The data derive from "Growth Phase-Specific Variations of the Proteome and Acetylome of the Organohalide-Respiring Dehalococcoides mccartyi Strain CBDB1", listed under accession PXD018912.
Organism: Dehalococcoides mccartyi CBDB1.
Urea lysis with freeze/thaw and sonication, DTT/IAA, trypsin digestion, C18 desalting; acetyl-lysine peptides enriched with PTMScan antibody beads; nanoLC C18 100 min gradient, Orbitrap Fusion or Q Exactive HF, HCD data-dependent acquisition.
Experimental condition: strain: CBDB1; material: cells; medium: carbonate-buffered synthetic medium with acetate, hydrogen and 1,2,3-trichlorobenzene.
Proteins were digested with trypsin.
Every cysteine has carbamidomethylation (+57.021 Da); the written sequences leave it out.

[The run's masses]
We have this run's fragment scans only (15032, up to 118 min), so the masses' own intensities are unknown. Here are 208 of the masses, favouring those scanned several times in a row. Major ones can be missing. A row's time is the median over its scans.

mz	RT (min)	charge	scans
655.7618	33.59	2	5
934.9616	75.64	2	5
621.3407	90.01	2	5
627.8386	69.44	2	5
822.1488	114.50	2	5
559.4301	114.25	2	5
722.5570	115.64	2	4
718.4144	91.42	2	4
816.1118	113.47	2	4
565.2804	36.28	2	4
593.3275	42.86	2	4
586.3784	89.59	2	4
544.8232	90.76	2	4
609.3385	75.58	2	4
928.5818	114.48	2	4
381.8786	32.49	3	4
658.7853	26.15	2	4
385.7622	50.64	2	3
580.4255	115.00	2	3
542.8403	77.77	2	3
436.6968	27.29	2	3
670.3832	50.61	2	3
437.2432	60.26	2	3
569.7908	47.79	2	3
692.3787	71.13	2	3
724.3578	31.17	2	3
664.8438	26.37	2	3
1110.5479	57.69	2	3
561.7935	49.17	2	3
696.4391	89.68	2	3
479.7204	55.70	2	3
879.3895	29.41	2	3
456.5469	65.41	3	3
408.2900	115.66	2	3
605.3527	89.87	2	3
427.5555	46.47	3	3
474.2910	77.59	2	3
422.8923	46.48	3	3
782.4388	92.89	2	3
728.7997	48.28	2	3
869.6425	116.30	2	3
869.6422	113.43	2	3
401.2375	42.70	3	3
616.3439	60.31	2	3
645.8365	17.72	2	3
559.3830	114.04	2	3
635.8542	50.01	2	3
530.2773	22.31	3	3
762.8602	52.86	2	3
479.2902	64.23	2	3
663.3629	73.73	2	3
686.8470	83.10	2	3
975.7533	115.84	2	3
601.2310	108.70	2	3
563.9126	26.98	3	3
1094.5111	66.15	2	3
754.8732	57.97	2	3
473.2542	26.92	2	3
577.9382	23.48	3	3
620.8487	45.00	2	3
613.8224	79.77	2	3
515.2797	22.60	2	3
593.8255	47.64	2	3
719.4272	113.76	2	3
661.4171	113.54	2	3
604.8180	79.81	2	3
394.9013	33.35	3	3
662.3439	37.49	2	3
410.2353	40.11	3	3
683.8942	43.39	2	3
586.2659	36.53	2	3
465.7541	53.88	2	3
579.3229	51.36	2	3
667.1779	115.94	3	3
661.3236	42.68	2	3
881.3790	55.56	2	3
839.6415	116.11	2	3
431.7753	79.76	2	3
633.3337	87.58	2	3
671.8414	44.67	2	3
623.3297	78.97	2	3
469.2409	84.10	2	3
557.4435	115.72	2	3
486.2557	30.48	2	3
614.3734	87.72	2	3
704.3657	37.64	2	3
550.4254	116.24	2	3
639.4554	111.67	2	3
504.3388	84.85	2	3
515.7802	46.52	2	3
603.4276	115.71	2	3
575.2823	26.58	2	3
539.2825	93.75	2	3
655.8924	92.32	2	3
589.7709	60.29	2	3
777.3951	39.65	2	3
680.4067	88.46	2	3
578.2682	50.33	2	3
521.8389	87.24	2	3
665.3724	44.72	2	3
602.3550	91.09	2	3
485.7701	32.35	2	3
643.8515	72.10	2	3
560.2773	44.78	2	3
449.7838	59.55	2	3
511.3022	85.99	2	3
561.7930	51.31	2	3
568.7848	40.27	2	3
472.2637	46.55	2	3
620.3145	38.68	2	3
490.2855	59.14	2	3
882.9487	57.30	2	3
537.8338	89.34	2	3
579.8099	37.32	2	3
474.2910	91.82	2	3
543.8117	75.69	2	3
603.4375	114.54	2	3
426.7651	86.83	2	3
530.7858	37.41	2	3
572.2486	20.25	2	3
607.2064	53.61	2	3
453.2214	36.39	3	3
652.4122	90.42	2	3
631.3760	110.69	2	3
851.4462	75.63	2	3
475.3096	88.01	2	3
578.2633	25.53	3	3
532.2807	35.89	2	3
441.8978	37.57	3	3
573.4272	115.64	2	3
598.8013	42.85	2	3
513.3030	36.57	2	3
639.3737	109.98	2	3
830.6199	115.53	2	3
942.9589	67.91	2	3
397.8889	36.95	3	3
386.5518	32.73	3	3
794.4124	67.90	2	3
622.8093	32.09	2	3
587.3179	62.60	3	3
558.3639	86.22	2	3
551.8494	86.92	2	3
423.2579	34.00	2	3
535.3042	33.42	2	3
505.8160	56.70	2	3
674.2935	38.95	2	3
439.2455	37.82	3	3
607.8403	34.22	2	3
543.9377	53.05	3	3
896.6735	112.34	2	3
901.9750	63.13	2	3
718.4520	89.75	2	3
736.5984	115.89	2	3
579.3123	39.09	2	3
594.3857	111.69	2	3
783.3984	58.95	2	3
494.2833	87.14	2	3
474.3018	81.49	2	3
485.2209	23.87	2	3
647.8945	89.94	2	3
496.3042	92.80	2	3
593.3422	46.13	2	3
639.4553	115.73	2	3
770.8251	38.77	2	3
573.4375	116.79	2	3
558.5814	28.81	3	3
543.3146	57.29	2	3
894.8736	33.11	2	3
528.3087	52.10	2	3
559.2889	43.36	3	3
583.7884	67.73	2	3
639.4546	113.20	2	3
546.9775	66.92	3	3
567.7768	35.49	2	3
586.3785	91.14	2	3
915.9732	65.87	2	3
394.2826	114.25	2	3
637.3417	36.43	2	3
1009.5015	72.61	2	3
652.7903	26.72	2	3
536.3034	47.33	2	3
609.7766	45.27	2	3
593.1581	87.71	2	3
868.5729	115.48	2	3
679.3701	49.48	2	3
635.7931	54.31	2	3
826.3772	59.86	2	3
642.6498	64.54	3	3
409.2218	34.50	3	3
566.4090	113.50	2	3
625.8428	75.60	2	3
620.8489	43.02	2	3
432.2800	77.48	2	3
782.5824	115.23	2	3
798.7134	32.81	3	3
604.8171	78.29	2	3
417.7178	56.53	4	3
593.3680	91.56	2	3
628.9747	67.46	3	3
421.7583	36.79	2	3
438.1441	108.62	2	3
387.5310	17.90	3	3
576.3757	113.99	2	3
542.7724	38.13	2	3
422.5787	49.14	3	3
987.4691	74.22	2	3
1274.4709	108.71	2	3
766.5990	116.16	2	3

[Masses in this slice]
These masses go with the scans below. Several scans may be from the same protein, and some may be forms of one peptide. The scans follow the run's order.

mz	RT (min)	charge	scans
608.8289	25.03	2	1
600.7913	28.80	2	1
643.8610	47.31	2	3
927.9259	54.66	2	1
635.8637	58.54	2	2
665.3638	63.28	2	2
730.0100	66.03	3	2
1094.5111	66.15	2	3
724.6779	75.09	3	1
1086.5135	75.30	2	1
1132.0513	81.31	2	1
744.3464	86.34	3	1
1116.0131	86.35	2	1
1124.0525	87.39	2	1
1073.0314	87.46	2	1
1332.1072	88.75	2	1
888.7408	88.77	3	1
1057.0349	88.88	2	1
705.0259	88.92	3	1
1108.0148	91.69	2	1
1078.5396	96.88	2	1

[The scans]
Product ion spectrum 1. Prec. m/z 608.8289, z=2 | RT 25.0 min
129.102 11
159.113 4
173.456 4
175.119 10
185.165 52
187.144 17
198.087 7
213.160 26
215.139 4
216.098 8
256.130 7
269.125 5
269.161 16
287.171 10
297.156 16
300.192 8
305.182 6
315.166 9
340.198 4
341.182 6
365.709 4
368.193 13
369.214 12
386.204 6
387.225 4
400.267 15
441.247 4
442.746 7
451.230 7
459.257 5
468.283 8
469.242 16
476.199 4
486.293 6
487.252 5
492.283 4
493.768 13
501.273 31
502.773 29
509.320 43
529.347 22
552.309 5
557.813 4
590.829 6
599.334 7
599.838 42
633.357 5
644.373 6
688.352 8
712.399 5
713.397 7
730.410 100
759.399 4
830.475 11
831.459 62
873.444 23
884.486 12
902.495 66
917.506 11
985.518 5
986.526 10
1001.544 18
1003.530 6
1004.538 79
Fragment matches:
305.182: y3
633.357: y7
730.410: y8
365.709: y8^2
831.459: y9
902.495: y10
216.098: b3
315.166: b4
386.204: b5
487.252: b6
129.102: y1-H2O
287.171: y3-H2O
387.225: y4-NH3
712.399: y8-H2O
884.486: y10-H2O
442.746: y10-H2O^2
492.283: y11-H2O^2
198.087: b3-H2O
297.156: b4-H2O
368.193: b5-H2O
469.242: b6-H2O
459.257: a6
256.130: internal-TPG
369.214: internal-VATP
Best match: AGSVATPGTAVGTK (90%)
From: Conserved domain protein (cbdbA1368, A0A916NZY3)

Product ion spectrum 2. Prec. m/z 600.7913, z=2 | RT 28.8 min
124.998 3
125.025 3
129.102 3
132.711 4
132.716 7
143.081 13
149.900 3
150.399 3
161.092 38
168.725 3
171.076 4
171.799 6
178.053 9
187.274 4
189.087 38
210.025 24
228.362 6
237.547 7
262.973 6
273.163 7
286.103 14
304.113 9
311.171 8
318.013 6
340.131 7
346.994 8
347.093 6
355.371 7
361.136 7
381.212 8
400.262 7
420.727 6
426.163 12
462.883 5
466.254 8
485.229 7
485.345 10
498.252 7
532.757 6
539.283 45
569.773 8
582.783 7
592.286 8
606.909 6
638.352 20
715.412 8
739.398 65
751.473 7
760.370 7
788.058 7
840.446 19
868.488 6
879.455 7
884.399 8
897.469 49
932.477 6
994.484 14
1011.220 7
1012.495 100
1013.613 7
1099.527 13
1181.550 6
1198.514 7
Fragment matches:
381.212: y3
539.283: y5
638.352: y6
739.398: y7
840.446: y8
420.727: y8^2
897.469: y9
1012.495: y10
1099.527: y11
189.087: b2
304.113: b3
361.136: b4
129.102: y1-H2O
879.455: y9-H2O
994.484: y10-H2O
171.076: b2-H2O
286.103: b3-H2O
161.092: a2
Best match: TSDGTTVGTSFK (99%)
From: Conserved domain protein (cbdbA1368, A0A916NZY3)

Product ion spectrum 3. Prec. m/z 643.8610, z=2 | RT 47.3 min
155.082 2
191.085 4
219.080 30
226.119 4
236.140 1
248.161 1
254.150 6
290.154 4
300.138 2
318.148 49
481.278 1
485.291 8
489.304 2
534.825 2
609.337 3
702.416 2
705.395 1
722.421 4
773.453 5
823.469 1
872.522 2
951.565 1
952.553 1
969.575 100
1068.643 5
Fragment matches:
248.161: y2
489.304: y4
702.416: y6
773.453: y7
872.522: y8
969.575: y9
485.291: y9^2
1068.643: y10
534.825: y10^2
219.080: b2
318.148: b3
951.565: y9-H2O
952.553: y9-NH3
155.082: b2-CH4SO
254.150: b3-CH4SO
300.138: b3-H2O
191.085: a2
290.154: a3
481.278: internal-PVANV
609.337: internal-PVANVQ
Best match: M[Oxidation]AVPVANVQITK (99%)
From: Conserved domain protein (cbdbA1368, A0A916NZY3)

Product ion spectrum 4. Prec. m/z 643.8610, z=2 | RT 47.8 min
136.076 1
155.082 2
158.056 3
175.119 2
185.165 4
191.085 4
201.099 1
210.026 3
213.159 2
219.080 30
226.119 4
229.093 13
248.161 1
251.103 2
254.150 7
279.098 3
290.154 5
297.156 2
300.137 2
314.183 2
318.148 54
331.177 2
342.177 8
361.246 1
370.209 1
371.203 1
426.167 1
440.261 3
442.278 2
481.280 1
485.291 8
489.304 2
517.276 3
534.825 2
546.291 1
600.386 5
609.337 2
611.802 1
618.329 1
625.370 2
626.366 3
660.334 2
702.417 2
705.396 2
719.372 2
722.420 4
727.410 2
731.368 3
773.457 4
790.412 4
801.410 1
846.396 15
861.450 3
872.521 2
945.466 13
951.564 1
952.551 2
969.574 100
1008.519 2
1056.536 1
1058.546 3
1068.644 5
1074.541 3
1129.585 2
Same precursor as scan 3. The peaks in common include that scan's y4, y6, y7, y8, y9, y9^2, y10 and y10^2.
Fragment matches:
248.161: y2
361.246: y3
489.304: y4
702.417: y6
773.457: y7
872.521: y8
969.574: y9
485.291: y9^2
1068.644: y10
534.825: y10^2
219.080: b2
318.148: b3
951.564: y9-H2O
952.551: y9-NH3
155.082: b2-CH4SO
254.150: b3-CH4SO
300.137: b3-H2O
191.085: a2
290.154: a3
342.177: internal-NVQ
481.280: internal-PVANV
609.337: internal-PVANVQ
Best match: M[Oxidation]AVPVANVQITK (99%)
From: Conserved domain protein (cbdbA1368, A0A916NZY3)

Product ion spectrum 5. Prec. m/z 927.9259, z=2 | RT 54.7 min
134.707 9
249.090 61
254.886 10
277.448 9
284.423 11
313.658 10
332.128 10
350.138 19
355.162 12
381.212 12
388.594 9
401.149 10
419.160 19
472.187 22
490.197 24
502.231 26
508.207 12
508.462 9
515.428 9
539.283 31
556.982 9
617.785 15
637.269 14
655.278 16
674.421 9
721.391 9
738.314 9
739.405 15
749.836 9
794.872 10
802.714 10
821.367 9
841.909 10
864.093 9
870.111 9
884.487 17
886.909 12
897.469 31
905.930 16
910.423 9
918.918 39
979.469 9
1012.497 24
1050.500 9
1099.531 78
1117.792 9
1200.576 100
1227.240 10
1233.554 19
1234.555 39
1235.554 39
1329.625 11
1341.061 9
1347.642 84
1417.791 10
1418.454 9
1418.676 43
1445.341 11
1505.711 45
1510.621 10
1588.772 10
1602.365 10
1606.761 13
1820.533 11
Against scan 2, this peptide measures about 654.27 Da heavier. The peaks in common include that scan's y3, y5, y7, y9, y10 and y11.
Fragment matches:
381.212: y3
539.283: y5
739.405: y7
897.469: y9
1012.497: y10
1099.531: y11
1200.576: y12
1347.642: y13
1418.676: y14
1505.711: y15
1606.761: y16
249.090: b2
350.138: b3
508.207: b5
655.278: b6
721.391: y7-H2O
1329.625: y13-H2O
794.872: y16-H2O^2
332.128: b3-H2O
419.160: b4-H2O
490.197: b5-H2O
637.269: b6-H2O
738.314: b7-H2O
918.918: parent-H2O^2
Best match: M[Oxidation]TTSAFTSDGTTVGTSFK (99%)
From: Conserved domain protein (cbdbA1368, A0A916NZY3)

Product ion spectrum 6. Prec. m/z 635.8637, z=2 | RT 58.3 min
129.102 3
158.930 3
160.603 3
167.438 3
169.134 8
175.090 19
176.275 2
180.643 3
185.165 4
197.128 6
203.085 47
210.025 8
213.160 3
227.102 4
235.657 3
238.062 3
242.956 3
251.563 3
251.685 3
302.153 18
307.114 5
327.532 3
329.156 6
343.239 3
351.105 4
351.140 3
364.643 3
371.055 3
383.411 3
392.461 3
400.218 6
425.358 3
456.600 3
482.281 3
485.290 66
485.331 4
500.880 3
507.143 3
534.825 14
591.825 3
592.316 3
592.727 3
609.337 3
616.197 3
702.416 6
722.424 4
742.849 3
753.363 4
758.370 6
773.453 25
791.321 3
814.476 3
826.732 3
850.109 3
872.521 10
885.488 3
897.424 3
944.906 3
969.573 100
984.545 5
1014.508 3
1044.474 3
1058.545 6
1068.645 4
Compared with scan 3, the neutral mass is about 15.99 Da lighter. The peaks in common include that scan's y6, y7, y8, y9, y9^2, y10 and y10^2. Moved by the same mass: scan 3's b2 to 203.085, b3 to 302.153.
Fragment matches:
702.416: y6
773.453: y7
872.521: y8
969.573: y9
485.290: y9^2
1068.645: y10
534.825: y10^2
203.085: b2
302.153: b3
129.102: y1-H2O
175.090: a2
169.134: internal-VP-CO
197.128: internal-VP
609.337: internal-PVANVQ
Best match: MAVPVANVQITK (90%)
From: Conserved domain protein (cbdbA1368, A0A916NZY3)

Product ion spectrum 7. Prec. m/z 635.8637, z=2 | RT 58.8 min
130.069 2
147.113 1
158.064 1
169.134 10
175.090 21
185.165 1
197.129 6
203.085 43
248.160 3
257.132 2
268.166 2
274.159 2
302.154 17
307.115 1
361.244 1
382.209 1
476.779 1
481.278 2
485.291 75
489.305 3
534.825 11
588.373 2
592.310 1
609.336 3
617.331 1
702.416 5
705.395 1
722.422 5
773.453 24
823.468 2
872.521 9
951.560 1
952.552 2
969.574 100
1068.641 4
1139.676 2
Same precursor as scan 6. The peaks in common include scan 6's b3, y6, y7, y8, y9, y9^2, y10 and y10^2.
Fragment matches:
147.113: y1
248.160: y2
361.244: y3
489.305: y4
588.373: y5
702.416: y6
773.453: y7
872.521: y8
969.574: y9
485.291: y9^2
1068.641: y10
534.825: y10^2
1139.676: y11
203.085: b2
302.154: b3
951.560: y9-H2O
952.552: y9-NH3
476.779: y9-NH3^2
175.090: a2
274.159: a3
169.134: internal-VP-CO
197.129: internal-VP
268.166: internal-AVP
382.209: internal-PVAN
481.278: internal-PVANV
609.336: internal-PVANVQ
Best match: MAVPVANVQITK (99%)
From: Conserved domain protein (cbdbA1368, A0A916NZY3)

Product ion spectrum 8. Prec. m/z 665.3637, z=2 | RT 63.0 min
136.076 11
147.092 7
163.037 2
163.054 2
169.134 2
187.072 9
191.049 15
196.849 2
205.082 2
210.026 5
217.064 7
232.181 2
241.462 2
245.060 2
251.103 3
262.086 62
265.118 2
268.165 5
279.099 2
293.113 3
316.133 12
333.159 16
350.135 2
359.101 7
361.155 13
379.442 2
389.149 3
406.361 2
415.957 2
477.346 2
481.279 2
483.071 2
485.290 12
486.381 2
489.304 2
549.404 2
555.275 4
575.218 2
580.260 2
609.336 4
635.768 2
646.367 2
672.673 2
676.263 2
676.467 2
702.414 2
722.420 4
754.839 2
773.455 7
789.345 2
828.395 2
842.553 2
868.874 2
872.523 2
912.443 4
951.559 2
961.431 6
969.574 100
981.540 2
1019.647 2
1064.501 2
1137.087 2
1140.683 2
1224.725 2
Relative to scan 3, the neutral mass is about 43.01 Da heavier. The peaks in common include that scan's y4, y6, y7, y8, y9 and y9^2. Shifted by that mass: that scan's b2 to 262.086, b3 to 361.155.
Fragment matches:
489.304: y4
702.414: y6
773.455: y7
872.523: y8
969.574: y9
485.290: y9^2
191.049: b1
262.086: b2
361.155: b3
951.559: y9-H2O
163.054: a1
333.159: a3
268.165: internal-AVP
481.279: internal-PVANV
609.336: internal-PVANVQ
Best match: [Carbamyl]-M[Oxidation]AVPVANVQITK (90%)
From: Conserved domain protein (cbdbA1368, A0A916NZY3)

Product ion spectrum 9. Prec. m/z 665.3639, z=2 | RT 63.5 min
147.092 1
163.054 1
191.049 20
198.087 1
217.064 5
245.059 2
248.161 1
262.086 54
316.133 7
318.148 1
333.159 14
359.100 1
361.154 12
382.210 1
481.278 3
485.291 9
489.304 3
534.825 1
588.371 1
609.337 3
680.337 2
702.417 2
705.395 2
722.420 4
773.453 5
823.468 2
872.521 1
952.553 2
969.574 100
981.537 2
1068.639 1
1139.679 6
Same precursor as scan 8. Recurring here: scan 8's b2, b3, y4, y6, y7, y8, y9 and y9^2.
Fragment matches:
248.161: y2
489.304: y4
588.371: y5
702.417: y6
773.453: y7
872.521: y8
969.574: y9
485.291: y9^2
1068.639: y10
534.825: y10^2
1139.679: y11
191.049: b1
262.086: b2
361.154: b3
952.553: y9-NH3
198.087: b2-CH4SO
163.054: a1
333.159: a3
382.210: internal-PVAN
481.278: internal-PVANV
609.337: internal-PVANVQ
Best match: [Carbamyl]-M[Oxidation]AVPVANVQITK (90%)
From: Conserved domain protein (cbdbA1368, A0A916NZY3)

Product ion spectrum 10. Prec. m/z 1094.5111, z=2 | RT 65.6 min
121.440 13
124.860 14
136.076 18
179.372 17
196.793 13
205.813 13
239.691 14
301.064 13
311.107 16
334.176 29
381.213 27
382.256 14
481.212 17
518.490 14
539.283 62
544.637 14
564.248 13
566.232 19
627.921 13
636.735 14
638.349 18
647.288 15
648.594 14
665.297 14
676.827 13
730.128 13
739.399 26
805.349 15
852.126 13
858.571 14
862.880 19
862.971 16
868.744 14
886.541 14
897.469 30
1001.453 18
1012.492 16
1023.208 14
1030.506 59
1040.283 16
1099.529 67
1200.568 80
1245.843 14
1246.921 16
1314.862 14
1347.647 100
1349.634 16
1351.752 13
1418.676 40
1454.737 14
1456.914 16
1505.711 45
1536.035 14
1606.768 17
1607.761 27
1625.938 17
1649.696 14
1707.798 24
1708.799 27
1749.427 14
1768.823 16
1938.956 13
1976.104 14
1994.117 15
Relative to scan 5, the neutral mass is about 333.17 Da heavier. The peaks in common include that scan's y9, y10, y11, y12, y13, y14, y15 and y16.
Fragment matches:
381.213: y3
539.283: y5
638.349: y6
739.399: y7
897.469: y9
1012.492: y10
1099.529: y11
1200.568: y12
1347.647: y13
1418.676: y14
1505.711: y15
1606.768: y16
1707.798: y17
334.176: b3
481.212: b4
564.248: b5-H2O
665.297: b6-H2O
311.107: internal-YM[Oxidation]
136.076: Imm-Y
1607.761: y16 13C
1708.799: y17 13C
Best match: VAYM[Oxidation]TTSAFTSDGTTVGTSFK (99%)
From: Conserved domain protein (cbdbA1368, A0A916NZY3)

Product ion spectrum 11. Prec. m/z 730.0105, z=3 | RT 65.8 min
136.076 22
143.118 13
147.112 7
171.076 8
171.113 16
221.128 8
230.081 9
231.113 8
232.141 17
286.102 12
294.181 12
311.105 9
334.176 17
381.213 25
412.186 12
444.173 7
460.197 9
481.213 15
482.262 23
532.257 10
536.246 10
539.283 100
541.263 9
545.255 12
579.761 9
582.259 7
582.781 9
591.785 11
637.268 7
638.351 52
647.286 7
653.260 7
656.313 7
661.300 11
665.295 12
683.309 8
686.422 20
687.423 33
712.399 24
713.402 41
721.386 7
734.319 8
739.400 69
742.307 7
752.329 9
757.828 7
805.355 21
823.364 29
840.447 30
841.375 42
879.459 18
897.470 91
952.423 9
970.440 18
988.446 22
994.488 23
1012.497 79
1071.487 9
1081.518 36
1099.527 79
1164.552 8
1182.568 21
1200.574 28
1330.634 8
The same neutral mass as scan 10, in a different charge state and at about the same time. Recurring here: that scan's y3, y5, y6, y7, y9, y10, y11 and y12.
Fragment matches:
147.112: y1
294.181: y2
381.213: y3
482.262: y4
539.283: y5
638.351: y6
739.400: y7
840.447: y8
897.470: y9
1012.497: y10
1099.527: y11
1200.574: y12
171.113: b2
334.176: b3
481.213: b4
582.259: b5
683.309: b6
841.375: b8
988.446: b9
721.386: y7-H2O
879.459: y9-H2O
994.488: y10-H2O
1081.518: y11-H2O
541.263: y11-H2O^2
1182.568: y12-H2O
591.785: y12-H2O^2
665.295: b6-H2O
752.329: b7-H2O
823.364: b8-H2O
970.440: b9-H2O
1071.487: b10-H2O
143.118: a2
311.105: internal-YM[Oxidation]
136.076: Imm-Y
Best match: VAYM[Oxidation]TTSAFTSDGTTVGTSFK (99%)
From: Conserved domain protein (cbdbA1368, A0A916NZY3)

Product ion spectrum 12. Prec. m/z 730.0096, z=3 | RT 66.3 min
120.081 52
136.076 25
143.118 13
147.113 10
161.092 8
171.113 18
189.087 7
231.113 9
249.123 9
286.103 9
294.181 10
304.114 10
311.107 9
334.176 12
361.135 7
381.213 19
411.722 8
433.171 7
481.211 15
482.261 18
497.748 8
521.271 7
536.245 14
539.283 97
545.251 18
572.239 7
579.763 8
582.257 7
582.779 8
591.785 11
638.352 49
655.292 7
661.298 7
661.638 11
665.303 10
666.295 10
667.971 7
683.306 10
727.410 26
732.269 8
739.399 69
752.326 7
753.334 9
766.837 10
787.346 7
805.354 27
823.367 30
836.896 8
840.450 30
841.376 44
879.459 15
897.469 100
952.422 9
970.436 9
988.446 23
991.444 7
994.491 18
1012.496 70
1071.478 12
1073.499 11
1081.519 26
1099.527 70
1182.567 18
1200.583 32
Same neutral mass as scan 10, at another charge. The peaks in common include scan 10's y3, y5, y6, y7, y9, y10, y11 and y12.
Fragment matches:
147.113: y1
294.181: y2
381.213: y3
482.261: y4
539.283: y5
638.352: y6
739.399: y7
840.450: y8
897.469: y9
1012.496: y10
1099.527: y11
1200.583: y12
171.113: b2
334.176: b3
481.211: b4
582.257: b5
683.306: b6
841.376: b8
988.446: b9
521.271: y5-H2O
411.722: y8-H2O^2
879.459: y9-H2O
994.491: y10-H2O
497.748: y10-H2O^2
1081.519: y11-H2O
1182.567: y12-H2O
591.785: y12-H2O^2
665.303: b6-H2O
752.326: b7-H2O
823.367: b8-H2O
970.436: b9-H2O
1071.478: b10-H2O
143.118: a2
161.092: internal-TS-CO
189.087: internal-TS
231.113: internal-FT-H2O
249.123: internal-FT
286.103: internal-TSD-H2O
304.114: internal-TSD
311.107: internal-YM[Oxidation]
361.135: internal-TSDG
120.081: Imm-F
136.076: Imm-Y
Best match: VAYM[Oxidation]TTSAFTSDGTTVGTSFK (99%)
From: Conserved domain protein (cbdbA1368, A0A916NZY3)

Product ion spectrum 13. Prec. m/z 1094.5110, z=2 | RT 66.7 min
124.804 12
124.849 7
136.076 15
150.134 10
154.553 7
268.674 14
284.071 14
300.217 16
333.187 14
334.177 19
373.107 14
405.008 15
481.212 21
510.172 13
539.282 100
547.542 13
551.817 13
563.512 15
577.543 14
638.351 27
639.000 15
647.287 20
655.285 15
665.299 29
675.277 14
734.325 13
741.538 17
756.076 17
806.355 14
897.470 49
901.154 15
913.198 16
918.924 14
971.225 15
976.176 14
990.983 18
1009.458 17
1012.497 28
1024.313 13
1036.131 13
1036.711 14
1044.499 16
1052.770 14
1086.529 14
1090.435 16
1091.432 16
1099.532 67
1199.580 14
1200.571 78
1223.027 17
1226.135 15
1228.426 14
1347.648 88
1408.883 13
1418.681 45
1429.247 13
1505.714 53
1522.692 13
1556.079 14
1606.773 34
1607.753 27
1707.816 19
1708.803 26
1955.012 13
Same precursor as scan 10. Shared peaks include that scan's y10, y11, y12, y13, y14, y15, y16 and y17.
Fragment matches:
539.282: y5
638.351: y6
897.470: y9
1012.497: y10
1099.532: y11
1200.571: y12
1347.648: y13
1418.681: y14
1505.714: y15
1606.773: y16
1707.816: y17
1009.458: y19^2
334.177: b3
481.212: b4
918.924: y18-H2O^2
665.299: b6-H2O
136.076: Imm-Y
Best match: VAYM[Oxidation]TTSAFTSDGTTVGTSFK (99%)
From: Conserved domain protein (cbdbA1368, A0A916NZY3)

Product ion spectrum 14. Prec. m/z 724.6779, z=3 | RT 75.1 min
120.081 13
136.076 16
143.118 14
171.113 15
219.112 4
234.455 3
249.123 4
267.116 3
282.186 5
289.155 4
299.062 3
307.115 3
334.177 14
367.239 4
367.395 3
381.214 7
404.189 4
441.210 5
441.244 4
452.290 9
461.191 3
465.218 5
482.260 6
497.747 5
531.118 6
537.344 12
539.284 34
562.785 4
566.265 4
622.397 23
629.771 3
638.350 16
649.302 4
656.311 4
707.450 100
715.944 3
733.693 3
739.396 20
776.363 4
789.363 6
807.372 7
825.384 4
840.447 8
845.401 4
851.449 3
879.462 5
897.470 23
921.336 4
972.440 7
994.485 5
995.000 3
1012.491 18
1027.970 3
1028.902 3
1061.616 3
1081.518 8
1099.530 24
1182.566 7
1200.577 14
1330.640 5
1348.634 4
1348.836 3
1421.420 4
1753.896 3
Against scan 12, the neutral mass is about 16.00 Da lighter. The peaks in common include that scan's y5, y6, y7, y8, y9, y10, y11 and y12. Moved by the same mass: scan 12's b4 to 465.218, b5 to 566.265, b8 to 825.384.
Fragment matches:
381.214: y3
482.260: y4
539.284: y5
638.350: y6
739.396: y7
840.447: y8
897.470: y9
1012.491: y10
1099.530: y11
1200.577: y12
171.113: b2
334.177: b3
465.218: b4
566.265: b5
825.384: b8
879.462: y9-H2O
994.485: y10-H2O
497.747: y10-H2O^2
1081.518: y11-H2O
1182.566: y12-H2O
845.401: y17-H2O^2
1027.970: y20-H2O^2
649.302: b6-H2O
807.372: b8-H2O
143.118: a2
219.112: internal-AF
249.123: internal-FT
120.081: Imm-F
136.076: Imm-Y
Best match: VAYMTTSAFTSDGTTVGTSFK (99%)
From: Conserved domain protein (cbdbA1368, A0A916NZY3)

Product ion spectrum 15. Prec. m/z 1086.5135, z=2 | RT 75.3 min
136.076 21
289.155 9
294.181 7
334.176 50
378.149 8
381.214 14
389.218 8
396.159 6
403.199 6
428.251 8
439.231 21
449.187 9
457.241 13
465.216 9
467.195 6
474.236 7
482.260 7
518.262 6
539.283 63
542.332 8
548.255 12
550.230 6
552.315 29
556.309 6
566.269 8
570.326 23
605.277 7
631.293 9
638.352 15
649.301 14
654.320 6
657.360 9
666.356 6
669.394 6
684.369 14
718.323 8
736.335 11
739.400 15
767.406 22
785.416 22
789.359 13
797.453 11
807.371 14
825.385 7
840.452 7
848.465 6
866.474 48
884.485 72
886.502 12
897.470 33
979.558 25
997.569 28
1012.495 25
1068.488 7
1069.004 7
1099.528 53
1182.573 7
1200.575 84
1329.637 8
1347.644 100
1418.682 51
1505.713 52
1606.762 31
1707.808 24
The same neutral mass as scan 14, at another charge and at about the same time. Recurring here: scan 14's y5, y6, y7, y8, y9, y10, y11 and y12.
Fragment matches:
294.181: y2
381.214: y3
482.260: y4
539.283: y5
638.352: y6
739.400: y7
840.452: y8
897.470: y9
1012.495: y10
1099.528: y11
1200.575: y12
1347.644: y13
1418.682: y14
1505.713: y15
1606.762: y16
1707.808: y17
334.176: b3
465.216: b4
566.269: b5
825.385: b8
1182.573: y12-H2O
1329.637: y13-H2O
548.255: b5-H2O
649.301: b6-H2O
736.335: b7-H2O
807.371: b8-H2O
378.149: internal-YMT-H2O
396.159: internal-YMT
467.195: internal-AYMT
136.076: Imm-Y
Best match: VAYMTTSAFTSDGTTVGTSFK (99%)
From: Conserved domain protein (cbdbA1368, A0A916NZY3)

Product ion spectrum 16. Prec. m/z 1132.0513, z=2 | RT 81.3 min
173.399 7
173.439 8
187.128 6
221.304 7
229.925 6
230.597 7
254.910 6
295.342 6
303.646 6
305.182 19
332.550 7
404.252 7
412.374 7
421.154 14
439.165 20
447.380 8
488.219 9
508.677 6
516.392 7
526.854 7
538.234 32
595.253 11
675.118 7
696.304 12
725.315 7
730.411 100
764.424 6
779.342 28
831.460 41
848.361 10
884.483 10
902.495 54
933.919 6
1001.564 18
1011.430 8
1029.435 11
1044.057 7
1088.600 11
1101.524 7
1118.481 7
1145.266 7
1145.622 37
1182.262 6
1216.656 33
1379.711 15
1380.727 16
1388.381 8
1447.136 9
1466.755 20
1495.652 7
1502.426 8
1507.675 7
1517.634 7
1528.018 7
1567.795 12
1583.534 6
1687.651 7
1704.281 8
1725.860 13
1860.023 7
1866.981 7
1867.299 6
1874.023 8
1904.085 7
Relative to scan 1, this peptide measures about 1046.44 Da heavier. The peaks in common include that scan's y3, y8, y9 and y10.
Fragment matches:
305.182: y3
404.252: y4
730.411: y8
831.460: y9
902.495: y10
1001.564: y11
1088.600: y12
1145.622: y13
1216.656: y14
1379.711: y15
1466.755: y16
1567.795: y17
1725.860: y19
439.165: b3
538.234: b4
595.253: b5
696.304: b6
1118.481: b10
884.483: y10-H2O
421.154: b3-H2O
779.342: b7-H2O
1029.435: b9-H2O
1380.727: y15 13C
Best match: [Carbamyl]-FTM[Oxidation]VGTTSYAGSVATPGTAVGTK (85%)
From: Conserved domain protein (cbdbA1368, A0A916NZY3)

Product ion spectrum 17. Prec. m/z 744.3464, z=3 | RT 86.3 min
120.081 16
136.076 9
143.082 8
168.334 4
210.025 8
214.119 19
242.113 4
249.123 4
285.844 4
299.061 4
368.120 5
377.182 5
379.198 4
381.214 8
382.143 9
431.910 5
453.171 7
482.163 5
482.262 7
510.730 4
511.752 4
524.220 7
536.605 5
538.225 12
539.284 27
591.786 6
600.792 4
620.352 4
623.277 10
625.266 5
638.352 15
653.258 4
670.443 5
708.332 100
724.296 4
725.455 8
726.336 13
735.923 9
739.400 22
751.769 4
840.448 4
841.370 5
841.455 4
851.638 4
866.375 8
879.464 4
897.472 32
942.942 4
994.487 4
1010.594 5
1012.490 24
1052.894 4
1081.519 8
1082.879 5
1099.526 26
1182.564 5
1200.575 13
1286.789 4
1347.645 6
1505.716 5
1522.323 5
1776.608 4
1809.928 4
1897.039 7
Compared with scan 11, this peptide measures about 43.01 Da heavier. Recurring here: scan 11's y5, y6, y7, y8, y9, y10, y11 and y12. Moved by the same mass: scan 11's b2 to 214.119, b3 to 377.182, b4 to 524.220, b5 to 625.266.
Fragment matches:
381.214: y3
482.262: y4
539.284: y5
638.352: y6
739.400: y7
840.448: y8
897.472: y9
1012.490: y10
1099.526: y11
1200.575: y12
600.792: y12^2
1347.645: y13
1505.716: y15
143.082: b1
214.119: b2
377.182: b3
524.220: b4
625.266: b5
879.464: y9-H2O
994.487: y10-H2O
1081.519: y11-H2O
1182.564: y12-H2O
591.786: y12-H2O^2
866.375: b8-H2O
249.123: internal-FT
382.143: internal-AYM[Oxidation]
120.081: Imm-F
136.076: Imm-Y
841.455: y8 13C
Best match: [Carbamyl]-VAYM[Oxidation]TTSAFTSDGTTVGTSFK (90%)
From: Conserved domain protein (cbdbA1368, A0A916NZY3)

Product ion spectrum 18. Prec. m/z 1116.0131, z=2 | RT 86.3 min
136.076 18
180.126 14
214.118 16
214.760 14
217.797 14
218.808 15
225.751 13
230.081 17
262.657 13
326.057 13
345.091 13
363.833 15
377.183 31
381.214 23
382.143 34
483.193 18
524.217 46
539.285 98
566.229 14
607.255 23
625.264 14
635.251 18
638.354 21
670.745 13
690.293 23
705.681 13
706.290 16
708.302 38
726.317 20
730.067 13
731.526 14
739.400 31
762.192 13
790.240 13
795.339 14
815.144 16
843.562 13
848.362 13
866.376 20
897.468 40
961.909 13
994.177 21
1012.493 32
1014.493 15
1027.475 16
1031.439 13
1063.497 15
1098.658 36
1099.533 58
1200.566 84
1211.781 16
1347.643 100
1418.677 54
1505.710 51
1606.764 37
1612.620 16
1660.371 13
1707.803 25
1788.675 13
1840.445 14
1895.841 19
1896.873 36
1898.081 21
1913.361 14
The same neutral mass as scan 17, at another charge and at about the same time. Shared peaks include that scan's y6, y7, y9, y10, y11, y12, y13 and y15.
Fragment matches:
381.214: y3
539.285: y5
638.354: y6
739.400: y7
897.468: y9
1012.493: y10
1099.533: y11
1200.566: y12
1347.643: y13
1418.677: y14
1505.710: y15
1606.764: y16
1707.803: y17
214.118: b2
377.183: b3
524.217: b4
625.264: b5
726.317: b6
1031.439: b9
607.255: b5-H2O
708.302: b6-H2O
795.339: b7-H2O
866.376: b8-H2O
382.143: internal-AYM[Oxidation]
483.193: internal-AYM[Oxidation]T
136.076: Imm-Y
Best match: [Carbamyl]-VAYM[Oxidation]TTSAFTSDGTTVGTSFK (75%)
From: Conserved domain protein (cbdbA1368, A0A916NZY3), if the peptide is right

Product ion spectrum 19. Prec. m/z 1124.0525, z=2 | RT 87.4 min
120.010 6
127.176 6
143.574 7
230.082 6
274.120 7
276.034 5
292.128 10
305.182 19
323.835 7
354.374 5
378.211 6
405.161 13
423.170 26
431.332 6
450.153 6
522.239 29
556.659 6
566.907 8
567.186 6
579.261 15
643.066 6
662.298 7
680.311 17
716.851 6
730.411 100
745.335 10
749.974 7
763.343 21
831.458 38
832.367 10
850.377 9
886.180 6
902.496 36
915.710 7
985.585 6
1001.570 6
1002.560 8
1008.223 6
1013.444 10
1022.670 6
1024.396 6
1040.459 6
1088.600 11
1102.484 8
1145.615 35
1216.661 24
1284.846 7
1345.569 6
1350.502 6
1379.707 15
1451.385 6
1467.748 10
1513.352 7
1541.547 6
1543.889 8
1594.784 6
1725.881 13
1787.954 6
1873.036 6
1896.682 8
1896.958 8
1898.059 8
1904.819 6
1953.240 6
Compared with scan 16, the neutral mass is about 16.00 Da lighter. Shared peaks include scan 16's y9, y10, y11, y12, y13, y14, y15 and y19. Moved by the same mass: scan 16's b3 to 423.170, b4 to 522.239, b5 to 579.261, b6 to 680.311, b10 to 1102.484.
Fragment matches:
305.182: y3
730.411: y8
831.458: y9
902.496: y10
1001.570: y11
1088.600: y12
1145.615: y13
1216.661: y14
1379.707: y15
1725.881: y19
292.128: b2
423.170: b3
522.239: b4
579.261: b5
680.311: b6
1102.484: b10
274.120: b2-H2O
405.161: b3-H2O
662.298: b6-H2O
763.343: b7-H2O
850.377: b8-H2O
1013.444: b9-H2O
Best match: [Carbamyl]-FTMVGTTSYAGSVATPGTAVGTK (85%)
From: Conserved domain protein (cbdbA1368, A0A916NZY3)

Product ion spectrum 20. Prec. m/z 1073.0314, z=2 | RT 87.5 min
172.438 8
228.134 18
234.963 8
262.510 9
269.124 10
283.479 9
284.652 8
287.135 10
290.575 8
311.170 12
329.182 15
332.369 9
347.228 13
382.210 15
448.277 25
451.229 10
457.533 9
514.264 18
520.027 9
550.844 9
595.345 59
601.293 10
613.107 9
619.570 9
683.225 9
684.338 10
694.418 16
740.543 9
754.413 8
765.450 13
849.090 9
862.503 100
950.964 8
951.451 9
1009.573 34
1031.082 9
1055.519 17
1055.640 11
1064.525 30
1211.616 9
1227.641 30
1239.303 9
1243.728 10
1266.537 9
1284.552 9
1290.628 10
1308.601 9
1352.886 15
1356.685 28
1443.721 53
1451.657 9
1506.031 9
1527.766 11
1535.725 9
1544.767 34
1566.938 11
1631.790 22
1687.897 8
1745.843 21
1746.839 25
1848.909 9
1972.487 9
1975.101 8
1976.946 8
Fragment matches:
347.228: y3
448.277: y4
595.345: y5
694.418: y6
765.450: y7
862.503: y8
1009.573: y9
1227.641: y10
1356.685: y11
1443.721: y12
1544.767: y13
1631.790: y14
1745.843: y15
228.134: b2
329.182: b3
514.264: b5
601.293: b6
1451.657: b13
950.964: y17-NH3^2
311.170: b3-H2O
382.210: b4-H2O
684.338: b7-H2O
1266.537: b11-NH3
1064.525: parent-NH3^2
269.124: internal-NTA-H2O
287.135: internal-NTA
1746.839: y15 13C
Best match: INTANSTSEW[Dioxidation]FPAVFTTVK (90%)
From: Conserved domain protein (cbdbA1368, A0A916NZY3)

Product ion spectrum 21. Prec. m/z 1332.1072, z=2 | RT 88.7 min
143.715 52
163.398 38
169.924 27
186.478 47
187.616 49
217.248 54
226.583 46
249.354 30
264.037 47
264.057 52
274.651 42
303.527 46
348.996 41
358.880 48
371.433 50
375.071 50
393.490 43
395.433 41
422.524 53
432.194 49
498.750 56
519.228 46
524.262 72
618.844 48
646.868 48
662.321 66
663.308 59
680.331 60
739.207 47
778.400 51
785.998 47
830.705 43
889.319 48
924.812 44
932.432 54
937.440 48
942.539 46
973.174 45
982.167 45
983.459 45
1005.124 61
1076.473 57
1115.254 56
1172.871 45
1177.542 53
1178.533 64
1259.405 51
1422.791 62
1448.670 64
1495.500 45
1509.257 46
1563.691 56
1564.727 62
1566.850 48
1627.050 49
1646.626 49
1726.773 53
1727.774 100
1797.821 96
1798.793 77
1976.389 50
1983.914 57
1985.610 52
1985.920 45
Fragment matches:
524.262: y3
1076.473: y8
1177.542: y9
1448.670: y12
1563.691: y13
1726.773: y14
1797.821: y15
1983.914: y16
680.331: b6
937.440: b8
983.459: y16-H2O^2
662.321: b6-H2O
663.308: b6-NH3
1727.774: y14 13C
Best match: SLTTNYWAYDGTLTNSTSYYWR (90%)
From: Conserved domain protein (cbdbA1368, A0A916NZY3)

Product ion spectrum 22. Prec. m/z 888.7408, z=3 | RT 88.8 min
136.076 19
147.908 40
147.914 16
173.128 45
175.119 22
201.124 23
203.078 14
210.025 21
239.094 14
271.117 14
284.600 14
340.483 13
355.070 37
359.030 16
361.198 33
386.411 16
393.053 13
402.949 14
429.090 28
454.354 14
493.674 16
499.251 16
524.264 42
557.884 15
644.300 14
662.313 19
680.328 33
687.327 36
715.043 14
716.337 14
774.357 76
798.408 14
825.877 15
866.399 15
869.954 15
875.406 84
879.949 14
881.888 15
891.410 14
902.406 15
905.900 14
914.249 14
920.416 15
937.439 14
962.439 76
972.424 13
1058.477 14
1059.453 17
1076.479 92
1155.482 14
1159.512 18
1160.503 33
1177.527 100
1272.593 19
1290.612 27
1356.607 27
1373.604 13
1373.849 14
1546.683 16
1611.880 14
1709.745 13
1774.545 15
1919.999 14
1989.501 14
Fragment matches:
175.119: y1
361.198: y2
524.264: y3
687.327: y4
774.357: y5
875.406: y6
962.439: y7
1076.479: y8
1177.527: y9
1290.612: y10
201.124: b2
680.328: b6
866.399: b7
937.439: b8
1373.604: b12
1058.477: y8-H2O
1059.453: y8-NH3
1159.512: y9-H2O
1160.503: y9-NH3
1272.593: y10-H2O
716.337: y12-NH3^2
1546.683: y13-NH3
1709.745: y14-NH3
499.251: b5-H2O
662.313: b6-H2O
920.416: b8-NH3
173.128: a2
136.076: Imm-Y
Best match: SLTTNYWAYDGTLTNSTSYYWR via the M+1 peak (99%)
From: Conserved domain protein (cbdbA1368, A0A916NZY3)

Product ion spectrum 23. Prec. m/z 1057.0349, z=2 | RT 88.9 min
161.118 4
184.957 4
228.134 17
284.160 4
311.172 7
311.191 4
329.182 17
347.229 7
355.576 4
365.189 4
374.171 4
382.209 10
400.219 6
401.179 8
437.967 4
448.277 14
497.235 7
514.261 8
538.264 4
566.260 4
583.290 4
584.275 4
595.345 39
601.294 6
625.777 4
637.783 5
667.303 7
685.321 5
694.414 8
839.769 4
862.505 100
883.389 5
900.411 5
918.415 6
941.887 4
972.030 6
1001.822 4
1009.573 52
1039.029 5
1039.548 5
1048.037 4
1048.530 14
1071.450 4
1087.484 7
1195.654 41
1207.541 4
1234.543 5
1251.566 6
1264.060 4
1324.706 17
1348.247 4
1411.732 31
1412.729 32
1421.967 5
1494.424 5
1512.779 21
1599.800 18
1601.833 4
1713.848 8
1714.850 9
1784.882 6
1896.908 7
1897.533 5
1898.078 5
Against scan 20, this peptide measures about 31.99 Da lighter. Shared peaks include that scan's b5, b6, y3, y4, y5, y6, y8 and y9. Shifted by that mass: scan 20's y10 to 1195.654, y11 to 1324.706, y12 to 1411.732, y13 to 1512.779, y14 to 1599.800.
Fragment matches:
347.229: y3
448.277: y4
595.345: y5
694.414: y6
862.505: y8
1009.573: y9
1195.654: y10
1324.706: y11
1411.732: y12
1512.779: y13
1599.800: y14
1713.848: y15
1784.882: y16
228.134: b2
329.182: b3
400.219: b4
514.261: b5
601.294: b6
918.415: b9
1251.566: b11
311.172: b3-H2O
382.209: b4-H2O
497.235: b5-NH3
583.290: b6-H2O
685.321: b7-NH3
900.411: b9-H2O
1234.543: b11-NH3
1048.037: parent-H2O^2
1048.530: parent-NH3^2
401.179: internal-NTAN
1412.729: y12 13C
1714.850: y15 13C
Best match: INTANSTSEWFPAVFTTVK (99%)
From: Conserved domain protein (cbdbA1368, A0A916NZY3)

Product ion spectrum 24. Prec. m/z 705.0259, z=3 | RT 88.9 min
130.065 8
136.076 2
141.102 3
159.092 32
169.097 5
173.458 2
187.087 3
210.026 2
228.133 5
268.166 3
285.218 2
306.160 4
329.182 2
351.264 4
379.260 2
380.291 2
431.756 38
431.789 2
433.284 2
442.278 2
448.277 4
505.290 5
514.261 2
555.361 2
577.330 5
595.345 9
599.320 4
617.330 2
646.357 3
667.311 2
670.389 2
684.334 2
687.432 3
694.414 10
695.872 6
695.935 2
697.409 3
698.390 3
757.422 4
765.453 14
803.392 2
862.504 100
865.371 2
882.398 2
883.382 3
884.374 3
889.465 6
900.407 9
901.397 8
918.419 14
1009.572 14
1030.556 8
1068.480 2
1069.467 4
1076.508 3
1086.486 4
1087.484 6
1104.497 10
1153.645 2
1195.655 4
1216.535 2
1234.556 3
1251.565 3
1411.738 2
Same neutral mass as scan 23, in a different charge state and at about the same time. Shared peaks include scan 23's b11, y4, y5, y6, y8, y9, y10 and y12.
Fragment matches:
448.277: y4
595.345: y5
694.414: y6
765.453: y7
862.504: y8
431.756: y8^2
1009.572: y9
505.290: y9^2
1195.655: y10
1411.738: y12
228.133: b2
329.182: b3
514.261: b5
918.419: b9
1104.497: b10
1251.565: b11
577.330: y5-H2O
684.334: b7-H2O
900.407: b9-H2O
901.397: b9-NH3
1086.486: b10-H2O
1076.508: a10
141.102: internal-PA-CO
169.097: internal-PA
268.166: internal-PAV
617.330: internal-PAVFTT
159.092: Imm-W
Best match: INTANSTSEWFPAVFTTVK (99%)
From: Conserved domain protein (cbdbA1368, A0A916NZY3)

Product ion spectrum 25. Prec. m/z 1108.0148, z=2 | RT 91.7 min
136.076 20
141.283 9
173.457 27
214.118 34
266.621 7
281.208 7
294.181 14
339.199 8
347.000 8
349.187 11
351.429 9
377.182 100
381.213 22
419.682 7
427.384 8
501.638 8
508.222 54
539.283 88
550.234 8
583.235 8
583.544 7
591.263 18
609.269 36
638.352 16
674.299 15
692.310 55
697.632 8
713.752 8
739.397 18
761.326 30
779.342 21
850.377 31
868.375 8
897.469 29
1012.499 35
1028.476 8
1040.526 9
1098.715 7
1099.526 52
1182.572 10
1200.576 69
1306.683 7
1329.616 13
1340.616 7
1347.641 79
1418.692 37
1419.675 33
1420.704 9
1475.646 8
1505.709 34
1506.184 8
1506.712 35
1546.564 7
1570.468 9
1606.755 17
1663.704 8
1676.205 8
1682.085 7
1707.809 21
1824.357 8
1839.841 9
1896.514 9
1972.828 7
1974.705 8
Against scan 17, this peptide measures about 16.00 Da lighter. Shared peaks include scan 17's y6, y7, y9, y10, y11, y12, y13 and y15. Moved by the same mass: that scan's b4 to 508.222, b5 to 609.269.
Fragment matches:
294.181: y2
381.213: y3
539.283: y5
638.352: y6
739.397: y7
897.469: y9
1012.499: y10
1099.526: y11
1200.576: y12
1347.641: y13
1418.692: y14
1505.709: y15
1606.755: y16
1707.809: y17
214.118: b2
377.182: b3
508.222: b4
609.269: b5
1182.572: y12-H2O
591.263: b5-H2O
692.310: b6-H2O
779.342: b7-H2O
850.377: b8-H2O
349.187: a3
136.076: Imm-Y
1506.712: y15 13C
Best match: [Carbamyl]-VAYMTTSAFTSDGTTVGTSFK (90%)
From: Conserved domain protein (cbdbA1368, A0A916NZY3)

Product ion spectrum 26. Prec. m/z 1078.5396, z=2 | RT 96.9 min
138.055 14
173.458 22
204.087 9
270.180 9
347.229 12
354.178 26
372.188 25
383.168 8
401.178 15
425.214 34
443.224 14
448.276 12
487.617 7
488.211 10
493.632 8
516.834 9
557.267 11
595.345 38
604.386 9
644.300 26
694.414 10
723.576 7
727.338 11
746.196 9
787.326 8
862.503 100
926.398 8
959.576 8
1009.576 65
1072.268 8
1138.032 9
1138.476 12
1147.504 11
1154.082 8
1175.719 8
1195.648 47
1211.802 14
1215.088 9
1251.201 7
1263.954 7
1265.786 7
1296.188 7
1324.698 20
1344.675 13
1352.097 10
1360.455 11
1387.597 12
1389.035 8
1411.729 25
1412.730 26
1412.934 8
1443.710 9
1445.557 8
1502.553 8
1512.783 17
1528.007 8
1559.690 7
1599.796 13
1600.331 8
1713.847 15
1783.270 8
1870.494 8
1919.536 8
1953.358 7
Against scan 24, this peptide measures about 43.01 Da heavier. Recurring here: scan 24's y4, y5, y6, y8, y9, y10 and y12. Shifted by that mass: scan 24's b3 to 372.188, b5 to 557.267, b10 to 1147.504.
Fragment matches:
347.229: y3
448.276: y4
595.345: y5
694.414: y6
862.503: y8
1009.576: y9
1195.648: y10
1324.698: y11
1411.729: y12
1512.783: y13
1599.796: y14
1713.847: y15
372.188: b3
443.224: b4
557.267: b5
644.300: b6
1147.504: b10
354.178: b3-H2O
425.214: b4-H2O
727.338: b7-H2O
401.178: internal-NTAN
1412.730: y12 13C
Best match: [Carbamyl]-INTANSTSEWFPAVFTTVK (85%)
From: Conserved domain protein (cbdbA1368, A0A916NZY3)

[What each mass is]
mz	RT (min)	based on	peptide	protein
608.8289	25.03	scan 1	AGSVATPGTAVGTK	Conserved domain protein (A0A916NZY3)
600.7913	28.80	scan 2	TSDGTTVGTSFK	Conserved domain protein (A0A916NZY3)
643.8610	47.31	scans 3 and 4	M[Oxidation]AVPVANVQITK	Conserved domain protein (A0A916NZY3)
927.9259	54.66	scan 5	M[Oxidation]TTSAFTSDGTTVGTSFK	Conserved domain protein (A0A916NZY3)
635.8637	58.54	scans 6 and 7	MAVPVANVQITK	Conserved domain protein (A0A916NZY3)
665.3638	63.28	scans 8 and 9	[Carbamyl]-M[Oxidation]AVPVANVQITK	Conserved domain protein (A0A916NZY3)
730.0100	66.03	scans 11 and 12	VAYM[Oxidation]TTSAFTSDGTTVGTSFK	Conserved domain protein (A0A916NZY3)
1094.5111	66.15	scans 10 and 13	VAYM[Oxidation]TTSAFTSDGTTVGTSFK	Conserved domain protein (A0A916NZY3)
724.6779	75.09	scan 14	VAYMTTSAFTSDGTTVGTSFK	Conserved domain protein (A0A916NZY3)
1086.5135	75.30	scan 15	VAYMTTSAFTSDGTTVGTSFK	Conserved domain protein (A0A916NZY3)
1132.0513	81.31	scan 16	[Carbamyl]-FTM[Oxidation]VGTTSYAGSVATPGTAVGTK	Conserved domain protein (A0A916NZY3)
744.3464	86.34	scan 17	[Carbamyl]-VAYM[Oxidation]TTSAFTSDGTTVGTSFK	Conserved domain protein (A0A916NZY3)
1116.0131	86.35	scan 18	[Carbamyl]-VAYM[Oxidation]TTSAFTSDGTTVGTSFK (uncertain)	Conserved domain protein (A0A916NZY3), if the peptide is right
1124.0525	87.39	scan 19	[Carbamyl]-FTMVGTTSYAGSVATPGTAVGTK	Conserved domain protein (A0A916NZY3)
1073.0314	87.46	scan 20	INTANSTSEW[Dioxidation]FPAVFTTVK	Conserved domain protein (A0A916NZY3)
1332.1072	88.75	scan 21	SLTTNYWAYDGTLTNSTSYYWR	Conserved domain protein (A0A916NZY3)
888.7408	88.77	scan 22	SLTTNYWAYDGTLTNSTSYYWR via the M+1 peak	Conserved domain protein (A0A916NZY3)
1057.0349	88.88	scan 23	INTANSTSEWFPAVFTTVK	Conserved domain protein (A0A916NZY3)
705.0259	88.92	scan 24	INTANSTSEWFPAVFTTVK	Conserved domain protein (A0A916NZY3)
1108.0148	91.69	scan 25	[Carbamyl]-VAYMTTSAFTSDGTTVGTSFK	Conserved domain protein (A0A916NZY3)
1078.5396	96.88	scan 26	[Carbamyl]-INTANSTSEWFPAVFTTVK	Conserved domain protein (A0A916NZY3)

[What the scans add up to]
- Scans 1, 2, 3, 4, 5, 6, 7, 8, 9, 10, 11, 12, 13, 14, 15, 16, 17, 19, 20, 21, 22, 23, 24, 25 and 26: 8 peptides of Conserved domain protein (cbdbA1368, A0A916NZY3). These scans cover residues 715-737, 764-775, 812-832, 921-942 and 945-963 of its 1015 residues. Scan 18 may belong here too.